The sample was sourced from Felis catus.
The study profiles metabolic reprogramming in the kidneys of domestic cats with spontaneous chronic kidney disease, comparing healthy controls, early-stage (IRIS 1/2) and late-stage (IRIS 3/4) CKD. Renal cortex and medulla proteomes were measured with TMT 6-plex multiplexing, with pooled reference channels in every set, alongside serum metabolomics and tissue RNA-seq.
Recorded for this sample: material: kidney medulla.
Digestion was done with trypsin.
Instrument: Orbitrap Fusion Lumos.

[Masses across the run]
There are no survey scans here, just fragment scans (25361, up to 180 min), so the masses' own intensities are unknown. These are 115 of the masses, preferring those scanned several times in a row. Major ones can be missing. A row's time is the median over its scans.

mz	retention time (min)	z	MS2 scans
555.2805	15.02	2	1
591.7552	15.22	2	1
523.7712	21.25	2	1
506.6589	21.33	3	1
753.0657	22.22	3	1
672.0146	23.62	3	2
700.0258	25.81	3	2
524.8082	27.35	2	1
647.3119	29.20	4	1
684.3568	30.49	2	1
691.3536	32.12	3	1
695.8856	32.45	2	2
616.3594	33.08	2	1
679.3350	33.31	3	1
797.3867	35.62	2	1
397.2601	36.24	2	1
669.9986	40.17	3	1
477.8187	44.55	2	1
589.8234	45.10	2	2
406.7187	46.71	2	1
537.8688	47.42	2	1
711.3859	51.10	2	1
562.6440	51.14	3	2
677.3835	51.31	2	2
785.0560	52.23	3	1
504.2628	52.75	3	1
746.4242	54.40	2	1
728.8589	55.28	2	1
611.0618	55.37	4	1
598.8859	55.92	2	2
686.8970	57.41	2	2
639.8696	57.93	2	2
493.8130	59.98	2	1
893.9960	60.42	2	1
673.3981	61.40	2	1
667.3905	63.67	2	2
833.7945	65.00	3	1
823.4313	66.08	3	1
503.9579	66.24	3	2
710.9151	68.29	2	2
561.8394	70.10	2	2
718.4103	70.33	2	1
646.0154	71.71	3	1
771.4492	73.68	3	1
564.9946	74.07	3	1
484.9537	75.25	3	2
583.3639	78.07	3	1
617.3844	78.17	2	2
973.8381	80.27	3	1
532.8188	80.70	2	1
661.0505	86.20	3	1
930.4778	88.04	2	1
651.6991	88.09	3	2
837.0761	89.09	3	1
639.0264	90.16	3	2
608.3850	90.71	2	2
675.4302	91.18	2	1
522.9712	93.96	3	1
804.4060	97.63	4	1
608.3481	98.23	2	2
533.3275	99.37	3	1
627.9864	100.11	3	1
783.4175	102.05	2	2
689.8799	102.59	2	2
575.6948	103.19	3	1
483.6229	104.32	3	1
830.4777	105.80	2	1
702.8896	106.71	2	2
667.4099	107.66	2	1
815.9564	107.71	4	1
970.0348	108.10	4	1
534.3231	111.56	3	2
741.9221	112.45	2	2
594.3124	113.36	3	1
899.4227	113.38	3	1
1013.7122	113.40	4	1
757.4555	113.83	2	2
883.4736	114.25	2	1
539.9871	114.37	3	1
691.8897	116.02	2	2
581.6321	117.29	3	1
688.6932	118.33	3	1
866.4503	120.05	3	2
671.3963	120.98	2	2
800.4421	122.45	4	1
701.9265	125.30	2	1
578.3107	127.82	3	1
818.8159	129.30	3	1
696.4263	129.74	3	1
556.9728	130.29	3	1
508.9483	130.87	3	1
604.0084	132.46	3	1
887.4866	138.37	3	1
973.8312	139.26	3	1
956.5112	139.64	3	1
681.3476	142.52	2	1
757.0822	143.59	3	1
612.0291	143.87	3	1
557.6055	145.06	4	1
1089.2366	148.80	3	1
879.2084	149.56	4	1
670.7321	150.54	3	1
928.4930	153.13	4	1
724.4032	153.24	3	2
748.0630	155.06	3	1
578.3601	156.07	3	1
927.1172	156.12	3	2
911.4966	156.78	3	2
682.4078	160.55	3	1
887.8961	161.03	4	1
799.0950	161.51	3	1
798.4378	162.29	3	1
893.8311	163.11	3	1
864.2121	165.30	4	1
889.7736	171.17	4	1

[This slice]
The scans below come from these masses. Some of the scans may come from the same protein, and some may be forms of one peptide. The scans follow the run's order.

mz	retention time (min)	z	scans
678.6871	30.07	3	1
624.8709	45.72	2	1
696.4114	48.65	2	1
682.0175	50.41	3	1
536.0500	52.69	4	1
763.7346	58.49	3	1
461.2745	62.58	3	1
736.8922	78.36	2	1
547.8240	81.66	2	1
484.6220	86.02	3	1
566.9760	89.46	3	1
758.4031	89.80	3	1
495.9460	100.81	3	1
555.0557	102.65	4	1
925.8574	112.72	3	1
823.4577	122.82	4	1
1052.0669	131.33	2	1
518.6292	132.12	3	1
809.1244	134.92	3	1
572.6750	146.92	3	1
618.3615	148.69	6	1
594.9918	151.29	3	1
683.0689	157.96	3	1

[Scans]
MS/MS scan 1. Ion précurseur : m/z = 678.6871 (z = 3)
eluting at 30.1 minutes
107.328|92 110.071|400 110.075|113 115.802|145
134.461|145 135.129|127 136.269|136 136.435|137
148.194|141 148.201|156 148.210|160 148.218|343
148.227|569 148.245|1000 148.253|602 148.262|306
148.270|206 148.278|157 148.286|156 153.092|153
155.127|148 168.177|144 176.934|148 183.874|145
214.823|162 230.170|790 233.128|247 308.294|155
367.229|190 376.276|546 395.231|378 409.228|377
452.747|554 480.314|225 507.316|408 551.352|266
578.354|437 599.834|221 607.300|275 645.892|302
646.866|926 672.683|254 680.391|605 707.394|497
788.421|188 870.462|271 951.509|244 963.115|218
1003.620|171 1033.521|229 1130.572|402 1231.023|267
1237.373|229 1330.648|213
Assignment: (+229.16)-HLAEHSPYYEAMK(+229.16) [99%]
Protein: Histidine kinase/HSP90-like ATPase domain-containing protein (TRAP1, A0ABI7WSF0)
Annotation:
107.328|92[unknown] 110.071|400[imm H] 110.075|113[unknown] 115.802|145[unknown]
134.461|145[unknown] 135.129|127[unknown] 136.269|136[unknown] 136.435|137[unknown]
148.194|141[unknown] 148.201|156[unknown] 148.210|160[unknown] 148.218|343[unknown]
148.227|569[unknown] 148.245|1000[unknown] 148.253|602[unknown] 148.262|306[unknown]
148.270|206[unknown] 148.278|157[unknown] 148.286|156[unknown] 153.092|153[unknown]
155.127|148[unknown] 168.177|144[unknown] 176.934|148[unknown] 183.874|145[unknown]
214.823|162[unknown] 230.170|790[cleaved tag] 233.128|247[unknown] 308.294|155[unknown]
367.229|190[b1] 376.276|546[y1] 395.231|378[unknown] 409.228|377[b5^2+]
452.747|554[b6^2+] 480.314|225[b2] 507.316|408[y2] 551.352|266[b3]
578.354|437[y3] 599.834|221[unknown] 607.300|275[unknown] 645.892|302[unknown]
646.866|926[unknown] 672.683|254[parent-18^3+] 680.391|605[b4] 707.394|497[y4]
788.421|188[unknown] 870.462|271[y5] 951.509|244[unknown] 963.115|218[unknown]
1003.620|171[unknown] 1033.521|229[y6] 1130.572|402[y7] 1231.023|267[unknown]
1237.373|229[unknown] 1330.648|213[unknown]

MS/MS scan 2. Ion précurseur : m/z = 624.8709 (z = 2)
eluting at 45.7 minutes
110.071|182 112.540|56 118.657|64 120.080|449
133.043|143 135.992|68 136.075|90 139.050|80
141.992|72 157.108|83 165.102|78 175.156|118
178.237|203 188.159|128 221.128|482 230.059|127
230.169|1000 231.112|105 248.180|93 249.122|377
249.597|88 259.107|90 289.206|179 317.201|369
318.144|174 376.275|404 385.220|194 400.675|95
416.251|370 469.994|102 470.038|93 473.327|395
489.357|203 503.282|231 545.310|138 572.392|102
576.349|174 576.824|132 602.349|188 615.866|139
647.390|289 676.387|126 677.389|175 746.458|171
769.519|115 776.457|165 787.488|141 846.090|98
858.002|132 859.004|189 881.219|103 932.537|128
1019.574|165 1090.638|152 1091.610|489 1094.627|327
Assignment: (+229.16)-SWVAAEK(+229.16) [98%]
Protein: C2 domain-containing protein (MYOF, A0ABI7XJ63)
Annotation:
110.071|182[unknown] 112.540|56[unknown] 118.657|64[unknown] 120.080|449[unknown]
133.043|143[unknown] 135.992|68[unknown] 136.075|90[unknown] 139.050|80[unknown]
141.992|72[unknown] 157.108|83[unknown] 165.102|78[unknown] 175.156|118[unknown]
178.237|203[unknown] 188.159|128[unknown] 221.128|482[unknown] 230.059|127[unknown]
230.169|1000[cleaved tag] 231.112|105[unknown] 248.180|93[unknown] 249.122|377[unknown]
249.597|88[unknown] 259.107|90[unknown] 289.206|179[a1] 317.201|369[b1]
318.144|174[unknown] 376.275|404[y1] 385.220|194[unknown] 400.675|95[unknown]
416.251|370[unknown] 469.994|102[unknown] 470.038|93[unknown] 473.327|395[unknown]
489.357|203[unknown] 503.282|231[b2] 545.310|138[unknown] 572.392|102[unknown]
576.349|174[y3] 576.824|132[unknown] 602.349|188[b3] 615.866|139[parent-18^2+]
647.390|289[y4] 676.387|126[unknown] 677.389|175[unknown] 746.458|171[y5]
769.519|115[unknown] 776.457|165[unknown] 787.488|141[unknown] 846.090|98[unknown]
858.002|132[unknown] 859.004|189[unknown] 881.219|103[unknown] 932.537|128[y6]
1019.574|165[unknown] 1090.638|152[unknown] 1091.610|489[unknown] 1094.627|327[unknown]

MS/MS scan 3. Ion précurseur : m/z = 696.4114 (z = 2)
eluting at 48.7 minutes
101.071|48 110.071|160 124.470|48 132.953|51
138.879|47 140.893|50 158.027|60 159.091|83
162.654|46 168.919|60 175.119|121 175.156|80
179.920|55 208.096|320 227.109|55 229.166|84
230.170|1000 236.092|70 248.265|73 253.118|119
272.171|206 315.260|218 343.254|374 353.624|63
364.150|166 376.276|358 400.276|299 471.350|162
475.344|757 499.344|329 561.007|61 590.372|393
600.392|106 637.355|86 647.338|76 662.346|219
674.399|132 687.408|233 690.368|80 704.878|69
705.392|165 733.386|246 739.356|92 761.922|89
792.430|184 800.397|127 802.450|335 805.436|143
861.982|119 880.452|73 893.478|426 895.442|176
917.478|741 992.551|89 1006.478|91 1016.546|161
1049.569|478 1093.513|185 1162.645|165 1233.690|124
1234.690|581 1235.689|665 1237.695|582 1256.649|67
Assignment: (+229.16)-LGVTSDDVK(+229.16) [99%]
Protein: Malate dehydrogenase, cytoplasmic (MDH1, Q7YRU4)
Annotation:
101.071|48[unknown] 110.071|160[unknown] 124.470|48[unknown] 132.953|51[unknown]
138.879|47[unknown] 140.893|50[unknown] 158.027|60[unknown] 159.091|83[unknown]
162.654|46[unknown] 168.919|60[unknown] 175.119|121[unknown] 175.156|80[unknown]
179.920|55[unknown] 208.096|320[unknown] 227.109|55[unknown] 229.166|84[unknown]
230.170|1000[cleaved tag] 236.092|70[unknown] 248.265|73[unknown] 253.118|119[unknown]
272.171|206[unknown] 315.260|218[a1] 343.254|374[b1] 353.624|63[unknown]
364.150|166[unknown] 376.276|358[y1] 400.276|299[b2] 471.350|162[a3]
475.344|757[y2] 499.344|329[b3] 561.007|61[unknown] 590.372|393[y3]
600.392|106[b4] 637.355|86[unknown] 647.338|76[unknown] 662.346|219[unknown]
674.399|132[unknown] 687.408|233[parent-18^2+] 690.368|80[unknown] 704.878|69[unknown]
705.392|165[y4] 733.386|246[unknown] 739.356|92[unknown] 761.922|89[unknown]
792.430|184[y5] 800.397|127[unknown] 802.450|335[b6] 805.436|143[unknown]
861.982|119[unknown] 880.452|73[unknown] 893.478|426[y6] 895.442|176[unknown]
917.478|741[b7] 992.551|89[y7] 1006.478|91[unknown] 1016.546|161[b8]
1049.569|478[y8] 1093.513|185[unknown] 1162.645|165[unknown] 1233.690|124[unknown]
1234.690|581[unknown] 1235.689|665[unknown] 1237.695|582[unknown] 1256.649|67[unknown]

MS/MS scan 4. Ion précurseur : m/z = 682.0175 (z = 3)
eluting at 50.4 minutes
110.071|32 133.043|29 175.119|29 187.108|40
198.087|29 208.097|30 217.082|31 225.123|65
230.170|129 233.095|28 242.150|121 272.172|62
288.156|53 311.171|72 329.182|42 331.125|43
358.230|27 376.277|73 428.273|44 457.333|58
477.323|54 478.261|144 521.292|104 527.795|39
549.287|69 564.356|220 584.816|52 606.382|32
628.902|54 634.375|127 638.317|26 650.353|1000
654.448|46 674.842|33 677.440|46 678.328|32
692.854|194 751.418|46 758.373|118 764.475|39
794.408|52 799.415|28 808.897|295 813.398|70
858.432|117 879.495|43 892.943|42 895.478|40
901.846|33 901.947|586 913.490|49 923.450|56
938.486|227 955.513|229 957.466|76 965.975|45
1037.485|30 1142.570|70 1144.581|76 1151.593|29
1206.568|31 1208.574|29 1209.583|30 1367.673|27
Assignment: IQSVTMSENVPAMVERPR [99%]
Protein: Pregnancy zone protein-like (PZP, A0ABI7YCX2)
Annotation:
110.071|32[unknown] 133.043|29[unknown] 175.119|29[y1] 187.108|40[int(SV)]
198.087|29[unknown] 208.097|30[unknown] 217.082|31[int(SE)] 225.123|65[b2-17]
230.170|129[unknown] 233.095|28[int(TM)] 242.150|121[b2] 272.172|62[y2]
288.156|53[int(SVT)] 311.171|72[b3-18] 329.182|42[b3] 331.125|43[int(SEN)]
358.230|27[unknown] 376.277|73[unknown] 428.273|44[y3] 457.333|58[unknown]
477.323|54[unknown] 478.261|144[y8^2+] 521.292|104[unknown] 527.795|39[y9^2+]
549.287|69[unknown] 564.356|220[unknown] 584.816|52[y10^2+] 606.382|32[unknown]
628.902|54[unknown] 634.375|127[unknown] 638.317|26[unknown] 650.353|1000[unknown]
654.448|46[unknown] 674.842|33[unknown] 677.440|46[unknown] 678.328|32[unknown]
692.854|194[y12^2+] 751.418|46[unknown] 758.373|118[y13^2+] 764.475|39[unknown]
794.408|52[unknown] 799.415|28[unknown] 808.897|295[y14^2+] 813.398|70[unknown]
858.432|117[y15^2+] 879.495|43[unknown] 892.943|42[y16-18^2+] 895.478|40[unknown]
901.846|33[unknown] 901.947|586[y16^2+] 913.490|49[unknown] 923.450|56[unknown]
938.486|227[y8-17] 955.513|229[y8] 957.466|76[y17-17^2+] 965.975|45[y17^2+]
1037.485|30[unknown] 1142.570|70[unknown] 1144.581|76[unknown] 1151.593|29[y10-17]
1206.568|31[unknown] 1208.574|29[unknown] 1209.583|30[unknown] 1367.673|27[y12-17]

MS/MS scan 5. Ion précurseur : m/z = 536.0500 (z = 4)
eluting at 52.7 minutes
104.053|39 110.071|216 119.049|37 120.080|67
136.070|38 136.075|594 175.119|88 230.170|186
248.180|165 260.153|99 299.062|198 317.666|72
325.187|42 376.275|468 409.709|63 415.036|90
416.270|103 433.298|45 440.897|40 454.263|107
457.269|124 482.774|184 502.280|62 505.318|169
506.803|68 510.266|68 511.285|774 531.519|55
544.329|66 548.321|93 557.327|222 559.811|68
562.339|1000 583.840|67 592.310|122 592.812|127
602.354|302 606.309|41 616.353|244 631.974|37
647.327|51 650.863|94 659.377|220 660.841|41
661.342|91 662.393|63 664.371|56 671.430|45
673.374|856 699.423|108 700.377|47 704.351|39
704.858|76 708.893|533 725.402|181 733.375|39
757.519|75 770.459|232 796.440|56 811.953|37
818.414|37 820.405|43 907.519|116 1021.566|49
Assignment: (+229.16)-SVPSVAHGGPLNAYGEK(+229.16) [99%]
Protein: Pregnancy zone protein-like (PZP, A0ABI7YCX2)
Annotation:
104.053|39[unknown] 110.071|216[imm H] 119.049|37[unknown] 120.080|67[unknown]
136.070|38[unknown] 136.075|594[imm Y] 175.119|88[unknown] 230.170|186[cleaved tag]
248.180|165[unknown] 260.153|99[unknown] 299.062|198[unknown] 317.666|72[unknown]
325.187|42[int(PLN)] 376.275|468[y1] 409.709|63[unknown] 415.036|90[unknown]
416.270|103[b2] 433.298|45[unknown] 440.897|40[unknown] 454.263|107[b7^2+]
457.269|124[unknown] 482.774|184[b8^2+] 502.280|62[b9-18^2+] 505.318|169[y2]
506.803|68[unknown] 510.266|68[unknown] 511.285|774[b9^2+] 531.519|55[unknown]
544.329|66[y3-18] 548.321|93[unknown] 557.327|222[unknown] 559.811|68[b10^2+]
562.339|1000[y3] 583.840|67[unknown] 592.310|122[unknown] 592.812|127[unknown]
602.354|302[unknown] 606.309|41[unknown] 616.353|244[b11^2+] 631.974|37[unknown]
647.327|51[unknown] 650.863|94[unknown] 659.377|220[unknown] 660.841|41[unknown]
661.342|91[unknown] 662.393|63[unknown] 664.371|56[b12-18^2+] 671.430|45[a5]
673.374|856[b12^2+] 699.423|108[b5] 700.377|47[b13-17^2+] 704.351|39[unknown]
704.858|76[unknown] 708.893|533[b13^2+] 725.402|181[y4] 733.375|39[unknown]
757.519|75[unknown] 770.459|232[b6] 796.440|56[y5] 811.953|37[unknown]
818.414|37[unknown] 820.405|43[unknown] 907.519|116[b7] 1021.566|49[b9]

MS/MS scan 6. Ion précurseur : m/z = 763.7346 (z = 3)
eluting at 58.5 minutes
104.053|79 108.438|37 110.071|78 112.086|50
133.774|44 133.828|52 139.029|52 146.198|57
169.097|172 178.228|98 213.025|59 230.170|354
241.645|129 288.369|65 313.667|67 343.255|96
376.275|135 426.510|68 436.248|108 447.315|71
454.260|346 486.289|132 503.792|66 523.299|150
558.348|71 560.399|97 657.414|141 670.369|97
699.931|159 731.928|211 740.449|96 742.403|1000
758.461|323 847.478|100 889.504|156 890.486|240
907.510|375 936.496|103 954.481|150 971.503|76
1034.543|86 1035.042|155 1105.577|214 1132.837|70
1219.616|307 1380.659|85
Assignment: (+229.16)-IQSVTMSENVPAM(+15.99)VERPR [90%]
Protein: Pregnancy zone protein-like (PZP, A0ABI7YCX2)
Annotation:
104.053|79[imm M] 108.438|37[unknown] 110.071|78[unknown] 112.086|50[imm R-17]
133.774|44[unknown] 133.828|52[unknown] 139.029|52[unknown] 146.198|57[unknown]
169.097|172[unknown] 178.228|98[unknown] 213.025|59[unknown] 230.170|354[cleaved tag]
241.645|129[unknown] 288.369|65[unknown] 313.667|67[unknown] 343.255|96[b1]
376.275|135[unknown] 426.510|68[unknown] 436.248|108[unknown] 447.315|71[unknown]
454.260|346[unknown] 486.289|132[unknown] 503.792|66[unknown] 523.299|150[unknown]
558.348|71[b3] 560.399|97[unknown] 657.414|141[b4] 670.369|97[unknown]
699.931|159[unknown] 731.928|211[unknown] 740.449|96[b5-18] 742.403|1000[parent-64^3+]
758.461|323[b5] 847.478|100[unknown] 889.504|156[b6] 890.486|240[unknown]
907.510|375[y8-64] 936.496|103[unknown] 954.481|150[y8-17] 971.503|76[y8]
1034.543|86[unknown] 1035.042|155[unknown] 1105.577|214[b8] 1132.837|70[unknown]
1219.616|307[b9] 1380.659|85[unknown]

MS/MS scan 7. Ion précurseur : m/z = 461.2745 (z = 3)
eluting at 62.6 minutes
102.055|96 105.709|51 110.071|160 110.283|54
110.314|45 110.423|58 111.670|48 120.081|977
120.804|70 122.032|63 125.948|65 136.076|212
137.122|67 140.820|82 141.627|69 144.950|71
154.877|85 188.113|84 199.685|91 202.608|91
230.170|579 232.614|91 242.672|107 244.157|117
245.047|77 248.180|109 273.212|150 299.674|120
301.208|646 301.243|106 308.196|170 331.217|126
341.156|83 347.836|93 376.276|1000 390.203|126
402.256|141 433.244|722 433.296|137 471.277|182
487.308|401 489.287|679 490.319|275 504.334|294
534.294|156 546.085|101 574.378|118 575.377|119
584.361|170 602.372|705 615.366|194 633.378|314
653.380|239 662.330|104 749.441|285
Assignment: (+229.16)-TASLFEQK(+229.16) [99%]
Protein: C2 domain-containing protein (MYOF, A0ABI7XJ63)
Annotation:
102.055|96[imm E] 105.709|51[unknown] 110.071|160[unknown] 110.283|54[unknown]
110.314|45[unknown] 110.423|58[unknown] 111.670|48[unknown] 120.081|977[imm F]
120.804|70[unknown] 122.032|63[unknown] 125.948|65[unknown] 136.076|212[unknown]
137.122|67[unknown] 140.820|82[unknown] 141.627|69[unknown] 144.950|71[unknown]
154.877|85[unknown] 188.113|84[unknown] 199.685|91[unknown] 202.608|91[unknown]
230.170|579[cleaved tag] 232.614|91[unknown] 242.672|107[unknown] 244.157|117[y2-17^2+]
245.047|77[unknown] 248.180|109[unknown] 273.212|150[unknown] 299.674|120[unknown]
301.208|646[unknown] 301.243|106[unknown] 308.196|170[unknown] 331.217|126[b1]
341.156|83[unknown] 347.836|93[unknown] 376.276|1000[y1] 390.203|126[int(LFE)]
402.256|141[b2] 433.244|722[unknown] 433.296|137[unknown] 471.277|182[b3-18]
487.308|401[y2-17] 489.287|679[b3] 490.319|275[unknown] 504.334|294[y2]
534.294|156[unknown] 546.085|101[unknown] 574.378|118[a4] 575.377|119[unknown]
584.361|170[b4-18] 602.372|705[b4] 615.366|194[y3-18] 633.378|314[y3]
653.380|239[unknown] 662.330|104[unknown] 749.441|285[b5]

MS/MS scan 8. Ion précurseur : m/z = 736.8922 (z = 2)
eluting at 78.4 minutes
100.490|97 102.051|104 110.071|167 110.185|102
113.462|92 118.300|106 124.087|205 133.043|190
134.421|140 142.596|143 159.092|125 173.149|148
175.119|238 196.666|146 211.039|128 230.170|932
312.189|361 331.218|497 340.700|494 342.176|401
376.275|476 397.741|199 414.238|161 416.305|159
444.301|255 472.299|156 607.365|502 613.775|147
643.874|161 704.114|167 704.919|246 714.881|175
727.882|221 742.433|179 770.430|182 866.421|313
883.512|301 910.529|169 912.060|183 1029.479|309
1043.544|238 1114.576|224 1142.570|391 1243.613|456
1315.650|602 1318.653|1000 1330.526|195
Assignment: (+229.16)-TIYYLC(+57.02)APSR [99%]
Protein: Histidine kinase/HSP90-like ATPase domain-containing protein (TRAP1, A0ABI7WSF0)
Annotation:
100.490|97[unknown] 102.051|104[unknown] 110.071|167[unknown] 110.185|102[unknown]
113.462|92[unknown] 118.300|106[unknown] 124.087|205[unknown] 133.043|190[imm C(cam)]
134.421|140[unknown] 142.596|143[unknown] 159.092|125[unknown] 173.149|148[unknown]
175.119|238[y1] 196.666|146[unknown] 211.039|128[unknown] 230.170|932[cleaved tag]
312.189|361[unknown] 331.218|497[b1] 340.700|494[unknown] 342.176|401[y3-17]
376.275|476[unknown] 397.741|199[unknown] 414.238|161[unknown] 416.305|159[a2]
444.301|255[b2] 472.299|156[unknown] 607.365|502[b3] 613.775|147[unknown]
643.874|161[unknown] 704.114|167[unknown] 704.919|246[unknown] 714.881|175[unknown]
727.882|221[parent-18^2+] 742.433|179[a4] 770.430|182[b4] 866.421|313[y7]
883.512|301[b5] 910.529|169[unknown] 912.060|183[unknown] 1029.479|309[y8]
1043.544|238[b6] 1114.576|224[b7] 1142.570|391[y9] 1243.613|456[unknown]
1315.650|602[unknown] 1318.653|1000[unknown] 1330.526|195[unknown]

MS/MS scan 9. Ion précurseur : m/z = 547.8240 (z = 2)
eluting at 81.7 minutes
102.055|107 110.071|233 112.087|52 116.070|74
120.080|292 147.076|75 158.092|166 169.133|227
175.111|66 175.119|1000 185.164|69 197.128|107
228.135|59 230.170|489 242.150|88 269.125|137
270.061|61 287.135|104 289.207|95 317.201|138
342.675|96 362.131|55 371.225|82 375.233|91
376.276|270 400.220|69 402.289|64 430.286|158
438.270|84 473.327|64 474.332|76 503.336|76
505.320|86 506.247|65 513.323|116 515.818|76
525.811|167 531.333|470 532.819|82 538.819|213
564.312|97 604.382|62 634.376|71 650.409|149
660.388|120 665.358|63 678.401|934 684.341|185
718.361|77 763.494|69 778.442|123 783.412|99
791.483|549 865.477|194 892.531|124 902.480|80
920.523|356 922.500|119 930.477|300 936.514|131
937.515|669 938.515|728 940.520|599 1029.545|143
Assignment: (+229.16)-SLTFLER [99%]
Protein: Torsin-1A-interacting protein 1 (TOR1AIP1, A0ABI7WCU7)
Annotation:
102.055|107[imm E] 110.071|233[unknown] 112.087|52[imm R-17] 116.070|74[unknown]
120.080|292[imm F] 147.076|75[unknown] 158.092|166[y1-17] 169.133|227[unknown]
175.111|66[unknown] 175.119|1000[y1] 185.164|69[unknown] 197.128|107[unknown]
228.135|59[unknown] 230.170|489[cleaved tag] 242.150|88[unknown] 269.125|137[unknown]
270.061|61[unknown] 287.135|104[y2-17] 289.207|95[a1] 317.201|138[b1]
342.675|96[unknown] 362.131|55[unknown] 371.225|82[unknown] 375.233|91[unknown]
376.276|270[unknown] 400.220|69[y3-17] 402.289|64[a2] 430.286|158[b2]
438.270|84[unknown] 473.327|64[unknown] 474.332|76[unknown] 503.336|76[a3]
505.320|86[unknown] 506.247|65[unknown] 513.323|116[b3-18] 515.818|76[unknown]
525.811|167[unknown] 531.333|470[b3] 532.819|82[unknown] 538.819|213[parent-18^2+]
564.312|97[y4] 604.382|62[unknown] 634.376|71[unknown] 650.409|149[a4]
660.388|120[b4-18] 665.358|63[y5] 678.401|934[b4] 684.341|185[unknown]
718.361|77[unknown] 763.494|69[a5] 778.442|123[y6] 783.412|99[unknown]
791.483|549[b5] 865.477|194[unknown] 892.531|124[a6] 902.480|80[unknown]
920.523|356[b6] 922.500|119[unknown] 930.477|300[unknown] 936.514|131[unknown]
937.515|669[unknown] 938.515|728[unknown] 940.520|599[unknown] 1029.545|143[unknown]

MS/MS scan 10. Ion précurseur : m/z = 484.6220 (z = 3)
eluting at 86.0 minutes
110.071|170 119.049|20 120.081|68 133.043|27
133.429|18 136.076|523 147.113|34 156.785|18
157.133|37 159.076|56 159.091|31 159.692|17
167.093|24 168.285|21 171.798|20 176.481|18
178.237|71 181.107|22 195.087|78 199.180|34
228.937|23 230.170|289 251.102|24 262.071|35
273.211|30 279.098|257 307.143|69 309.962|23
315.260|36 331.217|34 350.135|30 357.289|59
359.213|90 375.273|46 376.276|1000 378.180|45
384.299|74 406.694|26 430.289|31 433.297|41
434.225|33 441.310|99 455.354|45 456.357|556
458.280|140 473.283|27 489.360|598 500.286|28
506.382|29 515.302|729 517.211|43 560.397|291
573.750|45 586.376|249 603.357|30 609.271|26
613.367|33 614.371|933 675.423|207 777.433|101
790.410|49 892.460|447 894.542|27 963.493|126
Assignment: (+229.16)-EVGVYDALK(+229.16) [99%]
Protein: Malate dehydrogenase, cytoplasmic (MDH1, Q7YRU4)
Annotation:
110.071|170[unknown] 119.049|20[unknown] 120.081|68[unknown] 133.043|27[unknown]
133.429|18[unknown] 136.076|523[imm Y] 147.113|34[unknown] 156.785|18[unknown]
157.133|37[unknown] 159.076|56[unknown] 159.091|31[unknown] 159.692|17[unknown]
167.093|24[unknown] 168.285|21[unknown] 171.798|20[unknown] 176.481|18[unknown]
178.237|71[unknown] 181.107|22[unknown] 195.087|78[unknown] 199.180|34[unknown]
228.937|23[unknown] 230.170|289[cleaved tag] 251.102|24[int(YD-28)] 262.071|35[unknown]
273.211|30[unknown] 279.098|257[int(YD)] 307.143|69[unknown] 309.962|23[unknown]
315.260|36[unknown] 331.217|34[a1] 350.135|30[int(YDA)] 357.289|59[unknown]
359.213|90[b1] 375.273|46[unknown] 376.276|1000[y1] 378.180|45[unknown]
384.299|74[unknown] 406.694|26[unknown] 430.289|31[a2] 433.297|41[unknown]
434.225|33[unknown] 441.310|99[unknown] 455.354|45[unknown] 456.357|556[unknown]
458.280|140[b2] 473.283|27[unknown] 489.360|598[y2] 500.286|28[unknown]
506.382|29[unknown] 515.302|729[b3] 517.211|43[unknown] 560.397|291[y3]
573.750|45[unknown] 586.376|249[a4] 603.357|30[unknown] 609.271|26[unknown]
613.367|33[unknown] 614.371|933[b4] 675.423|207[y4] 777.433|101[b5]
790.410|49[unknown] 892.460|447[b6] 894.542|27[unknown] 963.493|126[b7]

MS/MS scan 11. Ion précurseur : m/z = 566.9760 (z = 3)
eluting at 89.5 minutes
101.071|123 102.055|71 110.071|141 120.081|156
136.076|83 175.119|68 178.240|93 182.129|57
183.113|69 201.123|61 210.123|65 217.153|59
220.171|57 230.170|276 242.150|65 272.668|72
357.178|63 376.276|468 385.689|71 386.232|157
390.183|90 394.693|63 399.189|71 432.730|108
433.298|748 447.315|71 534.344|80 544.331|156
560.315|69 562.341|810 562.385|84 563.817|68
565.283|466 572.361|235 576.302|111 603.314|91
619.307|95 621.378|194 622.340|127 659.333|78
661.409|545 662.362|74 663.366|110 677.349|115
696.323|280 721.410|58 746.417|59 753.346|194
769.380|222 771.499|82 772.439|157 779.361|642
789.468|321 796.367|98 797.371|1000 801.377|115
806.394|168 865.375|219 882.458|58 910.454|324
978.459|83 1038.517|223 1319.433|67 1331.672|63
Assignment: (+229.16)-GYDMTIQVEGK(+229.16) [99%]
Protein: Pregnancy zone protein-like (PZP, A0ABI7YCX2)
Annotation:
101.071|123[imm Q] 102.055|71[imm E] 110.071|141[unknown] 120.081|156[unknown]
136.076|83[imm Y] 175.119|68[unknown] 178.240|93[unknown] 182.129|57[unknown]
183.113|69[unknown] 201.123|61[unknown] 210.123|65[unknown] 217.153|59[y2^2+]
220.171|57[unknown] 230.170|276[cleaved tag] 242.150|65[int(IQ)] 272.668|72[y3-18^2+]
357.178|63[int(QVE)] 376.276|468[y1] 385.689|71[unknown] 386.232|157[y5-18^2+]
390.183|90[unknown] 394.693|63[unknown] 399.189|71[unknown] 432.730|108[unknown]
433.298|748[y2] 447.315|71[unknown] 534.344|80[unknown] 544.331|156[y3-18]
560.315|69[unknown] 562.341|810[y3] 562.385|84[unknown] 563.817|68[unknown]
565.283|466[b3] 572.361|235[unknown] 576.302|111[unknown] 603.314|91[unknown]
619.307|95[unknown] 621.378|194[unknown] 622.340|127[unknown] 659.333|78[unknown]
661.409|545[y4] 662.362|74[unknown] 663.366|110[unknown] 677.349|115[unknown]
696.323|280[b4] 721.410|58[unknown] 746.417|59[unknown] 753.346|194[unknown]
769.380|222[a5] 771.499|82[unknown] 772.439|157[y5-17] 779.361|642[b5-18]
789.468|321[y5] 796.367|98[unknown] 797.371|1000[b5] 801.377|115[unknown]
806.394|168[unknown] 865.375|219[unknown] 882.458|58[a6] 910.454|324[b6]
978.459|83[unknown] 1038.517|223[b7] 1319.433|67[unknown] 1331.672|63[unknown]

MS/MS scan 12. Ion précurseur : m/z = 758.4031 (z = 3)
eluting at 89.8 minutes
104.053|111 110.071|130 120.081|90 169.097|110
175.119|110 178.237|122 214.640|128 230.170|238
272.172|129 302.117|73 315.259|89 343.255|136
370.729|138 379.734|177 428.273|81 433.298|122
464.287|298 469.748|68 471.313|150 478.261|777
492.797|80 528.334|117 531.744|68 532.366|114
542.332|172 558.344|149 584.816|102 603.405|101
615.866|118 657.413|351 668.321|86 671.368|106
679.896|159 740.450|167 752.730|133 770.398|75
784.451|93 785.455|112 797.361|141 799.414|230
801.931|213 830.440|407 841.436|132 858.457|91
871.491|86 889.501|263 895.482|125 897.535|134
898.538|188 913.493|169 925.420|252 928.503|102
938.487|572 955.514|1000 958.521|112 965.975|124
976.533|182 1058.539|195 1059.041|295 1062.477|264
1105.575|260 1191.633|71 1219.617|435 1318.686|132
Relative to scan 4, this peptide measures about 229.16 Da heavier. The peaks in common include that scan's y1, y2, y3, y8, y8^2+, y10^2+ and y17^2+. Shifted by that mass: scan 4's b2 to 471.31, b3 to 558.34.
Assignment: (+229.16)-IQSVTMSENVPAMVERPR [99%]
Protein: Pregnancy zone protein-like (PZP, A0ABI7YCX2)
Annotation:
104.053|111[imm M] 110.071|130[unknown] 120.081|90[unknown] 169.097|110[int(PA)]
175.119|110[y1] 178.237|122[unknown] 214.640|128[y3^2+] 230.170|238[cleaved tag]
272.172|129[y2] 302.117|73[unknown] 315.259|89[a1] 343.255|136[b1]
370.729|138[unknown] 379.734|177[unknown] 428.273|81[y3] 433.298|122[unknown]
464.287|298[unknown] 469.748|68[y8-17^2+] 471.313|150[b2] 478.261|777[y8^2+]
492.797|80[unknown] 528.334|117[unknown] 531.744|68[unknown] 532.366|114[unknown]
542.332|172[unknown] 558.344|149[b3] 584.816|102[y10^2+] 603.405|101[unknown]
615.866|118[unknown] 657.413|351[b4] 668.321|86[unknown] 671.368|106[unknown]
679.896|159[unknown] 740.450|167[b5-18] 752.730|133[parent-17^3+] 770.398|75[y6-17]
784.451|93[unknown] 785.455|112[unknown] 797.361|141[unknown] 799.414|230[unknown]
801.931|213[unknown] 830.440|407[unknown] 841.436|132[y7-17] 858.457|91[y7]
871.491|86[b6-18] 889.501|263[b6] 895.482|125[unknown] 897.535|134[unknown]
898.538|188[unknown] 913.493|169[unknown] 925.420|252[unknown] 928.503|102[unknown]
938.487|572[y8-17] 955.514|1000[y8] 958.521|112[b7-18] 965.975|124[y17^2+]
976.533|182[b7] 1058.539|195[unknown] 1059.041|295[unknown] 1062.477|264[unknown]
1105.575|260[b8] 1191.633|71[unknown] 1219.617|435[b9] 1318.686|132[b10]

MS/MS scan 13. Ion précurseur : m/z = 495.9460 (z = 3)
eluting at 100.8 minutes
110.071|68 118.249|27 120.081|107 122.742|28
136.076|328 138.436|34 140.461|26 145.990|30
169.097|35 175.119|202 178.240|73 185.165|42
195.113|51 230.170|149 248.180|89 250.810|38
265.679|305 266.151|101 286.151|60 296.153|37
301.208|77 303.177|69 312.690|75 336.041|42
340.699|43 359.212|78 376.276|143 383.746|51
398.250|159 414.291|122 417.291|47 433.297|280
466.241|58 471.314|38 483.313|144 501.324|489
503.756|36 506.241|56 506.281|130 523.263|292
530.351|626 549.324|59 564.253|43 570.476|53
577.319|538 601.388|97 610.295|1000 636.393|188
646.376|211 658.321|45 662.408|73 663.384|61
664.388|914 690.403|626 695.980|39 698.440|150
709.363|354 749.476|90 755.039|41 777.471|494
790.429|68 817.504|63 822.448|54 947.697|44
Assignment: (+229.16)-AISYLVSGYQR [99%]
Protein: Pregnancy zone protein-like (PZP, A0ABI7YCX2)
Annotation:
110.071|68[unknown] 118.249|27[unknown] 120.081|107[unknown] 122.742|28[unknown]
136.076|328[imm Y] 138.436|34[unknown] 140.461|26[unknown] 145.990|30[unknown]
169.097|35[unknown] 175.119|202[y1] 178.240|73[unknown] 185.165|42[unknown]
195.113|51[unknown] 230.170|149[cleaved tag] 248.180|89[unknown] 250.810|38[unknown]
265.679|305[unknown] 266.151|101[unknown] 286.151|60[y2-17] 296.153|37[unknown]
301.208|77[b1] 303.177|69[y2] 312.690|75[unknown] 336.041|42[unknown]
340.699|43[unknown] 359.212|78[unknown] 376.276|143[unknown] 383.746|51[unknown]
398.250|159[unknown] 414.291|122[b2] 417.291|47[unknown] 433.297|280[unknown]
466.241|58[y3] 471.314|38[unknown] 483.313|144[b3-18] 501.324|489[b3]
503.756|36[unknown] 506.241|56[y4-17] 506.281|130[unknown] 523.263|292[y4]
530.351|626[unknown] 549.324|59[unknown] 564.253|43[unknown] 570.476|53[unknown]
577.319|538[unknown] 601.388|97[unknown] 610.295|1000[y5] 636.393|188[a4]
646.376|211[b4-18] 658.321|45[unknown] 662.408|73[unknown] 663.384|61[unknown]
664.388|914[b4] 690.403|626[unknown] 695.980|39[unknown] 698.440|150[unknown]
709.363|354[y6] 749.476|90[a5] 755.039|41[unknown] 777.471|494[b5]
790.429|68[unknown] 817.504|63[unknown] 822.448|54[y7] 947.697|44[unknown]
Likely co-fragmented peptide: (+229.16)-EFALPPAPGK(+229.16) (3+), giving y1 376.28, y2 433.30, b2 506.28, y3 530.35, b3 577.32, y4 601.39, b4 690.40, y5 698.44

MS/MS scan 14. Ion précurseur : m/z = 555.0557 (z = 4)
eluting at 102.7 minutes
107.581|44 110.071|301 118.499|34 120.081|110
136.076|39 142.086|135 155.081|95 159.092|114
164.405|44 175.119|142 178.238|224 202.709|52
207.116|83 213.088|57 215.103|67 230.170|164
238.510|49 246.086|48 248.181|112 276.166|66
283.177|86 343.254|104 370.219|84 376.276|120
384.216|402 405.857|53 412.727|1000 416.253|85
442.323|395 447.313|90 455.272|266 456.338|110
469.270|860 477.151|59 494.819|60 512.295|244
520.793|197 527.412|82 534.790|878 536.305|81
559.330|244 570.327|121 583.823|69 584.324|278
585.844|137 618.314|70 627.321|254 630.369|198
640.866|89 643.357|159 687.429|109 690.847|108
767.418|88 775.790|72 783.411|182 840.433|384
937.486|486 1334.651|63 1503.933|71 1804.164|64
Assignment: (+229.16)-TIDAHGLMVLPGGVDVHTR [99%]
Protein: Dihydropyrimidinase like 4 (DPYSL4, A0ABI7X607)
Annotation:
107.581|44[unknown] 110.071|301[imm H] 118.499|34[unknown] 120.081|110[unknown]
136.076|39[unknown] 142.086|135[unknown] 155.081|95[int(PG)] 159.092|114[unknown]
164.405|44[unknown] 175.119|142[y1] 178.238|224[unknown] 202.709|52[unknown]
207.116|83[y3^2+] 213.088|57[unknown] 215.103|67[int(VD)] 230.170|164[cleaved tag]
238.510|49[unknown] 246.086|48[unknown] 248.181|112[unknown] 276.166|66[y2]
283.177|86[unknown] 343.254|104[unknown] 370.219|84[unknown] 376.276|120[unknown]
384.216|402[b5^2+] 405.857|53[unknown] 412.727|1000[b6^2+] 416.253|85[unknown]
442.323|395[unknown] 447.313|90[unknown] 455.272|266[unknown] 456.338|110[unknown]
469.270|860[b7^2+] 477.151|59[unknown] 494.819|60[unknown] 512.295|244[y4]
520.793|197[unknown] 527.412|82[unknown] 534.790|878[b8^2+] 536.305|81[unknown]
559.330|244[b3] 570.327|121[unknown] 583.823|69[unknown] 584.324|278[b9^2+]
585.844|137[unknown] 618.314|70[unknown] 627.321|254[y5] 630.369|198[b4]
640.866|89[b10^2+] 643.357|159[unknown] 687.429|109[unknown] 690.847|108[unknown]
767.418|88[b5] 775.790|72[unknown] 783.411|182[y7] 840.433|384[y8]
937.486|486[y9] 1334.651|63[unknown] 1503.933|71[unknown] 1804.164|64[unknown]

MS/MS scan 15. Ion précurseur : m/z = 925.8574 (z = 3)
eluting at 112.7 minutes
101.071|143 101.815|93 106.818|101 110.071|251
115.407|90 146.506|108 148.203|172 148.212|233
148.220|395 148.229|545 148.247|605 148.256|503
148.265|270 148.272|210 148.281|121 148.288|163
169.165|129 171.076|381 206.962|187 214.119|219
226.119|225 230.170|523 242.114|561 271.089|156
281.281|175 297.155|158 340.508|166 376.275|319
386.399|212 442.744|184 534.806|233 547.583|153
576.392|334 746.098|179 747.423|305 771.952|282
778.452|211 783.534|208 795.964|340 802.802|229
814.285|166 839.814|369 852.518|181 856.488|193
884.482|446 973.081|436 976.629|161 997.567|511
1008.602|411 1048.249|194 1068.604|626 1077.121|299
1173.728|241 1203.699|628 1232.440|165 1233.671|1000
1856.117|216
Assignment: (+42.01)-AGAQPGVHALQLK(+229.16)PVC(+57.02)VSDSLK(+229.16) [99%]
Protein: 1-phosphatidylinositol 4,5-bisphosphate phosphodiesterase (PLCB1, A0ABI7X739)
Annotation:
101.071|143[imm Q] 101.815|93[unknown] 106.818|101[unknown] 110.071|251[imm H]
115.407|90[unknown] 146.506|108[unknown] 148.203|172[unknown] 148.212|233[unknown]
148.220|395[unknown] 148.229|545[unknown] 148.247|605[unknown] 148.256|503[unknown]
148.265|270[unknown] 148.272|210[unknown] 148.281|121[unknown] 148.288|163[unknown]
169.165|129[unknown] 171.076|381[b2] 206.962|187[unknown] 214.119|219[a3]
226.119|225[unknown] 230.170|523[cleaved tag] 242.114|561[b3] 271.089|156[unknown]
281.281|175[unknown] 297.155|158[int(AQP)] 340.508|166[unknown] 376.275|319[y1]
386.399|212[unknown] 442.744|184[unknown] 534.806|233[unknown] 547.583|153[unknown]
576.392|334[y3] 746.098|179[unknown] 747.423|305[unknown] 771.952|282[b13^2+]
778.452|211[y5] 783.534|208[unknown] 795.964|340[y10^2+] 802.802|229[unknown]
814.285|166[unknown] 839.814|369[unknown] 852.518|181[y11^2+] 856.488|193[unknown]
884.482|446[unknown] 973.081|436[y13^2+] 976.629|161[unknown] 997.567|511[unknown]
1008.602|411[y14^2+] 1048.249|194[unknown] 1068.604|626[y15-17^2+] 1077.121|299[y15^2+]
1173.728|241[unknown] 1203.699|628[y18^2+] 1232.440|165[unknown] 1233.671|1000[y9]
1856.117|216[unknown]

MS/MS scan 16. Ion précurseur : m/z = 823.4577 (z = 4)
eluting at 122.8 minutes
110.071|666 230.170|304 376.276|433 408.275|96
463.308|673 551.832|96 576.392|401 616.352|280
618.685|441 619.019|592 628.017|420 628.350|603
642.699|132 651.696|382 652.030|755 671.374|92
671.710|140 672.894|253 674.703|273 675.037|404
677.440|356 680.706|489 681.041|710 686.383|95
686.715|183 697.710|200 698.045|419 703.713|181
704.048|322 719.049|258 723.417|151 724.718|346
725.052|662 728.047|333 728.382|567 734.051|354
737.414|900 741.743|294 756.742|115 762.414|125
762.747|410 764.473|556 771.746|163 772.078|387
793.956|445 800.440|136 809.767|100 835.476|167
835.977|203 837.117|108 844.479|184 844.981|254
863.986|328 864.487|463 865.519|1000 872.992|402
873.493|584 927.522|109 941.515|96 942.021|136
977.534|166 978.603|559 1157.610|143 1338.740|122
Assignment: (+229.16)-VK(+229.16)EEGTELELTGHASC(+57.02)IITSTLSK(+229.16) [99%]
Protein: Pregnancy zone protein-like (PZP, A0ABI7YCX2)
Annotation:
110.071|666[imm H] 230.170|304[cleaved tag] 376.276|433[y1] 408.275|96[b3^2+]
463.308|673[y2] 551.832|96[b6^2+] 576.392|401[y3] 616.352|280[b7^2+]
618.685|441[unknown] 619.019|592[unknown] 628.017|420[b13^3+] 628.350|603[b13^3+ isotope]
642.699|132[unknown] 651.696|382[b14^3+] 652.030|755[b14^3+ isotope] 671.374|92[unknown]
671.710|140[unknown] 672.894|253[b8^2+] 674.703|273[unknown] 675.037|404[unknown]
677.440|356[y4] 680.706|489[b15^3+] 681.041|710[b15^3+ isotope] 686.383|95[unknown]
686.715|183[unknown] 697.710|200[unknown] 698.045|419[unknown] 703.713|181[unknown]
704.048|322[unknown] 719.049|258[unknown] 723.417|151[unknown] 724.718|346[unknown]
725.052|662[unknown] 728.047|333[unknown] 728.382|567[unknown] 734.051|354[b16^3+]
737.414|900[b9^2+] 741.743|294[unknown] 756.742|115[unknown] 762.414|125[unknown]
762.747|410[unknown] 764.473|556[y5] 771.746|163[b17^3+] 772.078|387[b17^3+ isotope]
793.956|445[b10^2+] 800.440|136[unknown] 809.767|100[unknown] 835.476|167[b11-18^2+]
835.977|203[b11-18^2+ isotope] 837.117|108[unknown] 844.479|184[b11^2+] 844.981|254[b11^2+ isotope]
863.986|328[b12-18^2+] 864.487|463[b12-18^2+ isotope] 865.519|1000[y6] 872.992|402[b12^2+]
873.493|584[b12^2+ isotope] 927.522|109[unknown] 941.515|96[b13^2+] 942.021|136[b13^2+ isotope]
977.534|166[unknown] 978.603|559[y7] 1157.610|143[unknown] 1338.740|122[y10]

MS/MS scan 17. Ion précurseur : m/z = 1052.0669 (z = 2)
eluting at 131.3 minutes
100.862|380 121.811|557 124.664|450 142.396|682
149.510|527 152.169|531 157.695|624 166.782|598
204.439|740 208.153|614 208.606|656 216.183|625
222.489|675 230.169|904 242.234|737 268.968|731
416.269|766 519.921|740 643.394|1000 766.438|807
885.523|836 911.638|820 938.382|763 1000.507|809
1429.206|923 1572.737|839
Assignment: (+229.16)-VSVQLEAFPDNSAELVR [90%]
Protein: Pregnancy zone protein-like (PZP, A0ABI7YCX2)
Annotation:
100.862|380[unknown] 121.811|557[unknown] 124.664|450[unknown] 142.396|682[unknown]
149.510|527[unknown] 152.169|531[unknown] 157.695|624[unknown] 166.782|598[unknown]
204.439|740[unknown] 208.153|614[unknown] 208.606|656[unknown] 216.183|625[unknown]
222.489|675[unknown] 230.169|904[cleaved tag] 242.234|737[unknown] 268.968|731[unknown]
416.269|766[b2] 519.921|740[unknown] 643.394|1000[b4] 766.438|807[unknown]
885.523|836[b6] 911.638|820[unknown] 938.382|763[unknown] 1000.507|809[y9]
1429.206|923[unknown] 1572.737|839[unknown]

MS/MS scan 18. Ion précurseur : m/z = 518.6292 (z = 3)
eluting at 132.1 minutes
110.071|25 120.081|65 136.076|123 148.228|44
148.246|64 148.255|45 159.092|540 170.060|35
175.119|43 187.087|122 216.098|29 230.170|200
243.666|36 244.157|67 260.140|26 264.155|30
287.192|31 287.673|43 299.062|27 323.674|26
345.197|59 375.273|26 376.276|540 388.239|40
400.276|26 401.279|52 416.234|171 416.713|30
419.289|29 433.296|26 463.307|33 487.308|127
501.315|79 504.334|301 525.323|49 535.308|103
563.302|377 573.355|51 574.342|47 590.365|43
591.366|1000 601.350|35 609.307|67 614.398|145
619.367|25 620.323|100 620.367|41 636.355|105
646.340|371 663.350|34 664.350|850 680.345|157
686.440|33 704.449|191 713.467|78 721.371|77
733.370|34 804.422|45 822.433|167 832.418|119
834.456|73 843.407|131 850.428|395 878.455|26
Assignment: (+229.16)-DAFTWLSQK(+229.16) [99%]
Protein: Pregnancy zone protein-like (PZP, A0ABI7YCX2)
Annotation:
110.071|25[unknown] 120.081|65[imm F] 136.076|123[unknown] 148.228|44[unknown]
148.246|64[unknown] 148.255|45[unknown] 159.092|540[imm W] 170.060|35[unknown]
175.119|43[unknown] 187.087|122[unknown] 216.098|29[int(SQ)] 230.170|200[cleaved tag]
243.666|36[unknown] 244.157|67[y2-17^2+] 260.140|26[unknown] 264.155|30[unknown]
287.192|31[unknown] 287.673|43[y3-17^2+] 299.062|27[unknown] 323.674|26[unknown]
345.197|59[b1] 375.273|26[unknown] 376.276|540[y1] 388.239|40[a2]
400.276|26[unknown] 401.279|52[unknown] 416.234|171[b2] 416.713|30[unknown]
419.289|29[unknown] 433.296|26[unknown] 463.307|33[unknown] 487.308|127[y2-17]
501.315|79[unknown] 504.334|301[y2] 525.323|49[unknown] 535.308|103[a3]
563.302|377[b3] 573.355|51[y3-18] 574.342|47[y3-17] 590.365|43[unknown]
591.366|1000[y3] 601.350|35[unknown] 609.307|67[unknown] 614.398|145[unknown]
619.367|25[unknown] 620.323|100[unknown] 620.367|41[unknown] 636.355|105[a4]
646.340|371[b4-18] 663.350|34[unknown] 664.350|850[b4] 680.345|157[unknown]
686.440|33[y4-18] 704.449|191[y4] 713.467|78[unknown] 721.371|77[unknown]
733.370|34[unknown] 804.422|45[unknown] 822.433|167[a5] 832.418|119[b5-18]
834.456|73[unknown] 843.407|131[unknown] 850.428|395[b5] 878.455|26[unknown]

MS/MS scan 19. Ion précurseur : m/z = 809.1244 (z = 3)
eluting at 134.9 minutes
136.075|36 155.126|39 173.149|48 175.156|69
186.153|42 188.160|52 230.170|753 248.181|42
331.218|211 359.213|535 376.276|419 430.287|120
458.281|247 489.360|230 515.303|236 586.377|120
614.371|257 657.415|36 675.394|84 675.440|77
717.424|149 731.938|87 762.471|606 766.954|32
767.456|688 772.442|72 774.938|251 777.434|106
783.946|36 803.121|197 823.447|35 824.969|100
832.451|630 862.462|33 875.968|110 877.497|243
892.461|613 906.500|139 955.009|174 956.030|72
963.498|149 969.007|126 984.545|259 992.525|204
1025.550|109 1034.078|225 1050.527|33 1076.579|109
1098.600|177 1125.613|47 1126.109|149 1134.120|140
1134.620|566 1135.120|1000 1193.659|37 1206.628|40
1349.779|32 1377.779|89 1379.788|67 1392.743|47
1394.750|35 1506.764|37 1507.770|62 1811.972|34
Relative to scan 10, this peptide measures about 973.51 Da heavier. The peaks in common include scan 10's b2, b3, b4, b5, b6, b7, y1 and y2.
Assignment: (+229.16)-EVGVYDALK(+229.16)DDSWLK(+229.16) [99%]
Protein: Malate dehydrogenase, cytoplasmic (MDH1, Q7YRU4)
Annotation:
136.075|36[imm Y] 155.126|39[unknown] 173.149|48[unknown] 175.156|69[unknown]
186.153|42[unknown] 188.160|52[unknown] 230.170|753[cleaved tag] 248.181|42[unknown]
331.218|211[a1] 359.213|535[b1] 376.276|419[y1] 430.287|120[a2]
458.281|247[b2] 489.360|230[y2] 515.303|236[b3] 586.377|120[a4]
614.371|257[b4] 657.415|36[int(DALK(+229.16))] 675.394|84[y7^2+] 675.440|77[y3]
717.424|149[b9^2+] 731.938|87[y8^2+] 762.471|606[y4] 766.954|32[unknown]
767.456|688[y9^2+] 772.442|72[unknown] 774.938|251[b10^2+] 777.434|106[b5]
783.946|36[unknown] 803.121|197[parent-18^3+] 823.447|35[b11-18^2+] 824.969|100[y10^2+]
832.451|630[b11^2+] 862.462|33[unknown] 875.968|110[b12^2+] 877.497|243[y5]
892.461|613[b6] 906.500|139[y11^2+] 955.009|174[unknown] 956.030|72[y12^2+]
963.498|149[b7] 969.007|126[b13^2+] 984.545|259[y13^2+] 992.525|204[y6]
1025.550|109[b14^2+] 1034.078|225[y14^2+] 1050.527|33[unknown] 1076.579|109[b8]
1098.600|177[unknown] 1125.613|47[unknown] 1126.109|149[unknown] 1134.120|140[unknown]
1134.620|566[unknown] 1135.120|1000[unknown] 1193.659|37[unknown] 1206.628|40[unknown]
1349.779|32[y7] 1377.779|89[unknown] 1379.788|67[unknown] 1392.743|47[unknown]
1394.750|35[unknown] 1506.764|37[unknown] 1507.770|62[unknown] 1811.972|34[unknown]

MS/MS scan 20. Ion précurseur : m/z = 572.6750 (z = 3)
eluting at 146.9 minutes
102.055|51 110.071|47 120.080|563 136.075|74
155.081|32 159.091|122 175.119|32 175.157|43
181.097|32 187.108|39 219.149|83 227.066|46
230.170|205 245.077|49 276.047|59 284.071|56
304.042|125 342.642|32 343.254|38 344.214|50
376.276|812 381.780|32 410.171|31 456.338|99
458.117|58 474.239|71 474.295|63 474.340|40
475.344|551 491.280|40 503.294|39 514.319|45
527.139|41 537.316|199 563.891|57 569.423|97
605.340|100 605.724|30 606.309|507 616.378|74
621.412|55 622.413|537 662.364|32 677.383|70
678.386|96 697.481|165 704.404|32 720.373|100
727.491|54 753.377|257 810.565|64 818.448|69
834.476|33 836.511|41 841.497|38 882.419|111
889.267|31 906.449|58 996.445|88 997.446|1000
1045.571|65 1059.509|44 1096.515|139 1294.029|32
Assignment: (+229.16)-LIIQIWDNDK(+229.16) [99%]
Protein: C2 domain-containing protein (MYOF, A0ABI7XJ63)
Annotation:
102.055|51[unknown] 110.071|47[unknown] 120.080|563[unknown] 136.075|74[unknown]
155.081|32[unknown] 159.091|122[imm W] 175.119|32[unknown] 175.157|43[unknown]
181.097|32[unknown] 187.108|39[unknown] 219.149|83[unknown] 227.066|46[unknown]
230.170|205[cleaved tag] 245.077|49[unknown] 276.047|59[unknown] 284.071|56[unknown]
304.042|125[unknown] 342.642|32[unknown] 343.254|38[b1] 344.214|50[unknown]
376.276|812[y1] 381.780|32[unknown] 410.171|31[unknown] 456.338|99[b2]
458.117|58[unknown] 474.239|71[unknown] 474.295|63[unknown] 474.340|40[unknown]
475.344|551[unknown] 491.280|40[unknown] 503.294|39[unknown] 514.319|45[unknown]
527.139|41[unknown] 537.316|199[unknown] 563.891|57[unknown] 569.423|97[b3]
605.340|100[y3] 605.724|30[unknown] 606.309|507[unknown] 616.378|74[unknown]
621.412|55[unknown] 622.413|537[unknown] 662.364|32[unknown] 677.383|70[unknown]
678.386|96[y9-18^2+] 697.481|165[b4] 704.404|32[unknown] 720.373|100[y4]
727.491|54[unknown] 753.377|257[unknown] 810.565|64[b5] 818.448|69[unknown]
834.476|33[unknown] 836.511|41[unknown] 841.497|38[unknown] 882.419|111[unknown]
889.267|31[unknown] 906.449|58[y5] 996.445|88[unknown] 997.446|1000[unknown]
1045.571|65[unknown] 1059.509|44[unknown] 1096.515|139[unknown] 1294.029|32[unknown]

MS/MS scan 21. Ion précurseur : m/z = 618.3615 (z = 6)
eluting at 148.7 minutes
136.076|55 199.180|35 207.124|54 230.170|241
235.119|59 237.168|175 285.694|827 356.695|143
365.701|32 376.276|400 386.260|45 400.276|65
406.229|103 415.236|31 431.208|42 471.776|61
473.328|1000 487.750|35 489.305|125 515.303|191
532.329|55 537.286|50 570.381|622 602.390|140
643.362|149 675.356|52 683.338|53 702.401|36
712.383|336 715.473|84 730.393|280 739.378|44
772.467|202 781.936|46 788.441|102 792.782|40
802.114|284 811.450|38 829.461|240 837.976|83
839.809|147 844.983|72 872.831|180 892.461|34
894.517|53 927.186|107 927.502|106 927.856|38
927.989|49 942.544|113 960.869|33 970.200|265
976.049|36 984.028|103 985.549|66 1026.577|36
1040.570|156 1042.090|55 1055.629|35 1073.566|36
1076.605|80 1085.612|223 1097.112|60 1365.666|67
Assignment: (+229.16)-AVDQSVLLMK(+229.16)PEAELSPHLVYELLPPK(+229.16) with an M+1 precursor [99%]
Protein: Pregnancy zone protein-like (PZP, A0ABI7YCX2)
Annotation:
136.076|55[imm Y] 199.180|35[unknown] 207.124|54[int(PH-28)] 230.170|241[cleaved tag]
235.119|59[int(PH)] 237.168|175[y2^2+] 285.694|827[y3^2+] 356.695|143[unknown]
365.701|32[unknown] 376.276|400[y1] 386.260|45[unknown] 400.276|65[b2]
406.229|103[unknown] 415.236|31[unknown] 431.208|42[unknown] 471.776|61[unknown]
473.328|1000[y2] 487.750|35[unknown] 489.305|125[int(MK(+229.16))] 515.303|191[b3]
532.329|55[unknown] 537.286|50[unknown] 570.381|622[y3] 602.390|140[int(LMK(+229.16))]
643.362|149[b4] 675.356|52[unknown] 683.338|53[unknown] 702.401|36[a5]
712.383|336[b5-18] 715.473|84[int(LLMK(+229.16))] 730.393|280[b5] 739.378|44[int(PHLVYE)]
772.467|202[b10^2+] 781.936|46[unknown] 788.441|102[unknown] 792.782|40[unknown]
802.114|284[b18^3+] 811.450|38[b6-18] 829.461|240[b6] 837.976|83[unknown]
839.809|147[b19^3+] 844.983|72[unknown] 872.831|180[b20^3+] 892.461|34[unknown]
894.517|53[unknown] 927.186|107[b21^3+] 927.502|106[unknown] 927.856|38[unknown]
927.989|49[unknown] 942.544|113[b7] 960.869|33[unknown] 970.200|265[b22^3+]
976.049|36[unknown] 984.028|103[unknown] 985.549|66[b14^2+] 1026.577|36[unknown]
1040.570|156[unknown] 1042.090|55[b15^2+] 1055.629|35[b8] 1073.566|36[unknown]
1076.605|80[b16-18^2+] 1085.612|223[b16^2+] 1097.112|60[unknown] 1365.666|67[unknown]

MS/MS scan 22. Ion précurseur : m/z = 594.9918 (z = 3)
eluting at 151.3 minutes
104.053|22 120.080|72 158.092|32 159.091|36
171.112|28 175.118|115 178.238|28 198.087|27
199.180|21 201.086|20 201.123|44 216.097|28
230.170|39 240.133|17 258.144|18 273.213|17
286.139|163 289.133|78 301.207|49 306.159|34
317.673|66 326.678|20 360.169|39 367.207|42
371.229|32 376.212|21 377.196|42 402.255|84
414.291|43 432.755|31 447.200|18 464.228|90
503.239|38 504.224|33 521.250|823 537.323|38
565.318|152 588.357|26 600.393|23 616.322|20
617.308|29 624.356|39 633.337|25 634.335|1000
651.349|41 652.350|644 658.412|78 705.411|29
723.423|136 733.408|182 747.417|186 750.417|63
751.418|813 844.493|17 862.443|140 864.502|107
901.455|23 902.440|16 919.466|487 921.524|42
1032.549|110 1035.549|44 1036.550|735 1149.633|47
Assignment: (+229.16)-ATYSVLGDILGSAMR [99%]
Protein: Pregnancy zone protein-like (PZP, A0ABI7YCX2)
Annotation:
104.053|22[imm M] 120.080|72[unknown] 158.092|32[y1-17] 159.091|36[unknown]
171.112|28[int(LG)] 175.118|115[y1] 178.238|28[unknown] 198.087|27[int(GSA-18)]
199.180|21[unknown] 201.086|20[unknown] 201.123|44[unknown] 216.097|28[int(GSA)]
230.170|39[cleaved tag] 240.133|17[int(LGS-18)] 258.144|18[int(LGS)] 273.213|17[a1]
286.139|163[int(LGD)] 289.133|78[y2-17] 301.207|49[b1] 306.159|34[y2]
317.673|66[y6^2+] 326.678|20[unknown] 360.169|39[y3-17] 367.207|42[unknown]
371.229|32[int(ILGS)] 376.212|21[unknown] 377.196|42[y3] 402.255|84[b2]
414.291|43[unknown] 432.755|31[unknown] 447.200|18[y4-17] 464.228|90[y4]
503.239|38[y5-18] 504.224|33[y5-17] 521.250|823[y5] 537.323|38[a3]
565.318|152[b3] 588.357|26[unknown] 600.393|23[unknown] 616.322|20[y6-18]
617.308|29[y6-17] 624.356|39[a4] 633.337|25[unknown] 634.335|1000[y6]
651.349|41[unknown] 652.350|644[b4] 658.412|78[unknown] 705.411|29[unknown]
723.423|136[a5] 733.408|182[b5-18] 747.417|186[y7] 750.417|63[unknown]
751.418|813[b5] 844.493|17[unknown] 862.443|140[y8] 864.502|107[b6]
901.455|23[y9-18] 902.440|16[y9-17] 919.466|487[y9] 921.524|42[b7]
1032.549|110[y10] 1035.549|44[unknown] 1036.550|735[b8] 1149.633|47[b9]

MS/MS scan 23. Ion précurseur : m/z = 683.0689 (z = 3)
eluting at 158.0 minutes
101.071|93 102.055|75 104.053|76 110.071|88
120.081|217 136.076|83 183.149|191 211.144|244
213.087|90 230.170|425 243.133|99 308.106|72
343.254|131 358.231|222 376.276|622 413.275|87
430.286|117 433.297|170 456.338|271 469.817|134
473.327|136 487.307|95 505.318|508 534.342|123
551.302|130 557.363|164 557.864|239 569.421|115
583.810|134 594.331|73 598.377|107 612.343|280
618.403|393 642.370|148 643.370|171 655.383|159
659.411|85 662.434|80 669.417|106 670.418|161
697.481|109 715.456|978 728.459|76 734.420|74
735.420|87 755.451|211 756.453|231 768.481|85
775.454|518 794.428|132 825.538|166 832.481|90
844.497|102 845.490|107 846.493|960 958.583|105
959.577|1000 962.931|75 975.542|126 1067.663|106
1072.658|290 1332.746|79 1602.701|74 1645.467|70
Assignment: (+229.16)-LIFGDALLMEPLEK(+229.16) [99%]
Protein: 1-phosphatidylinositol 4,5-bisphosphate phosphodiesterase (PLCB1, A0ABI7X739)
Annotation:
101.071|93[unknown] 102.055|75[imm E] 104.053|76[imm M] 110.071|88[unknown]
120.081|217[imm F] 136.076|83[unknown] 183.149|191[int(PL-28)] 211.144|244[int(PL)]
213.087|90[unknown] 230.170|425[cleaved tag] 243.133|99[int(LE)] 308.106|72[unknown]
343.254|131[b1] 358.231|222[y4^2+] 376.276|622[y1] 413.275|87[unknown]
430.286|117[unknown] 433.297|170[unknown] 456.338|271[b2] 469.817|134[unknown]
473.327|136[unknown] 487.307|95[y2-18] 505.318|508[y2] 534.342|123[unknown]
551.302|130[unknown] 557.363|164[unknown] 557.864|239[unknown] 569.421|115[unknown]
583.810|134[unknown] 594.331|73[unknown] 598.377|107[unknown] 612.343|280[unknown]
618.403|393[y3] 642.370|148[unknown] 643.370|171[unknown] 655.383|159[unknown]
659.411|85[unknown] 662.434|80[unknown] 669.417|106[unknown] 670.418|161[unknown]
697.481|109[unknown] 715.456|978[y4] 728.459|76[unknown] 734.420|74[unknown]
735.420|87[unknown] 755.451|211[unknown] 756.453|231[unknown] 768.481|85[unknown]
775.454|518[b5] 794.428|132[unknown] 825.538|166[unknown] 832.481|90[unknown]
844.497|102[y5] 845.490|107[unknown] 846.493|960[b6] 958.583|105[unknown]
959.577|1000[b7] 962.931|75[unknown] 975.542|126[y6] 1067.663|106[unknown]
1072.658|290[b8] 1332.746|79[b10] 1602.701|74[unknown] 1645.467|70[unknown]

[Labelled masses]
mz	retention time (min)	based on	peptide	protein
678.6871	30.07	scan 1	(+229.16)-HLAEHSPYYEAMK(+229.16)	TRAP1
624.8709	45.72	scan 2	(+229.16)-SWVAAEK(+229.16)	MYOF
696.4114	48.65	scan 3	(+229.16)-LGVTSDDVK(+229.16)	MDH1
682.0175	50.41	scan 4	IQSVTMSENVPAMVERPR	PZP
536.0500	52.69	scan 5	(+229.16)-SVPSVAHGGPLNAYGEK(+229.16)	PZP
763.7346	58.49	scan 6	(+229.16)-IQSVTMSENVPAM(+15.99)VERPR	PZP
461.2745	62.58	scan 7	(+229.16)-TASLFEQK(+229.16)	MYOF
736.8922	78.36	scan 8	(+229.16)-TIYYLC(+57.02)APSR	TRAP1
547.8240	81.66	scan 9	(+229.16)-SLTFLER	TOR1AIP1
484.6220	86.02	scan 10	(+229.16)-EVGVYDALK(+229.16)	MDH1
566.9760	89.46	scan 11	(+229.16)-GYDMTIQVEGK(+229.16)	PZP
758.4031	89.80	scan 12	(+229.16)-IQSVTMSENVPAMVERPR	PZP
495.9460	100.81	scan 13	(+229.16)-AISYLVSGYQR	PZP
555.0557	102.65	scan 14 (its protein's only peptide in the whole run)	(+229.16)-TIDAHGLMVLPGGVDVHTR	DPYSL4 (rests on one peptide)
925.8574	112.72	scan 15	(+42.01)-AGAQPGVHALQLK(+229.16)PVC(+57.02)VSDSLK(+229.16)	PLCB1
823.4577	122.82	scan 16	(+229.16)-VK(+229.16)EEGTELELTGHASC(+57.02)IITSTLSK(+229.16)	PZP
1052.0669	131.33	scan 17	(+229.16)-VSVQLEAFPDNSAELVR	PZP
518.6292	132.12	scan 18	(+229.16)-DAFTWLSQK(+229.16)	PZP
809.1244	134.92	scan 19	(+229.16)-EVGVYDALK(+229.16)DDSWLK(+229.16)	MDH1
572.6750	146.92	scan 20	(+229.16)-LIIQIWDNDK(+229.16)	MYOF
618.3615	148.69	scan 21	(+229.16)-AVDQSVLLMK(+229.16)PEAELSPHLVYELLPPK(+229.16) with an M+1 precursor	PZP
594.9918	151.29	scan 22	(+229.16)-ATYSVLGDILGSAMR	PZP
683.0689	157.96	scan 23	(+229.16)-LIFGDALLMEPLEK(+229.16)	PLCB1

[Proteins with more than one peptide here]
- Scans 1 and 8: 2 peptides of Histidine kinase/HSP90-like ATPase domain-containing protein (TRAP1, A0ABI7WSF0). These scans cover residues 510-532 of its 718 residues.
- Scans 2, 7 and 20: 3 peptides of C2 domain-containing protein (MYOF, A0ABI7XJ63). These scans cover residues 1007-1013, 1902-1911 and 1956-1963 of its 2080 residues.
- Scans 3, 10 and 19: 3 peptides of Malate dehydrogenase, cytoplasmic (MDH1, Q7YRU4). These scans cover residues 171-179 and 206-220 of its 334 residues.
- Scans 4, 5, 6, 11, 12, 13, 16, 17, 18, 21 and 22: 9 peptides of Pregnancy zone protein-like (PZP, A0ABI7YCX2). These scans cover residues 313-347, 597-640, 717-734, 831-847, 953-967, 1011-1021 and 1072-1080 of its 1485 residues.
- Scans 15 and 23: 2 peptides of 1-phosphatidylinositol 4,5-bisphosphate phosphodiesterase (PLCB1, A0ABI7X739). These scans cover residues 2-23 and 430-443 of its 1216 residues.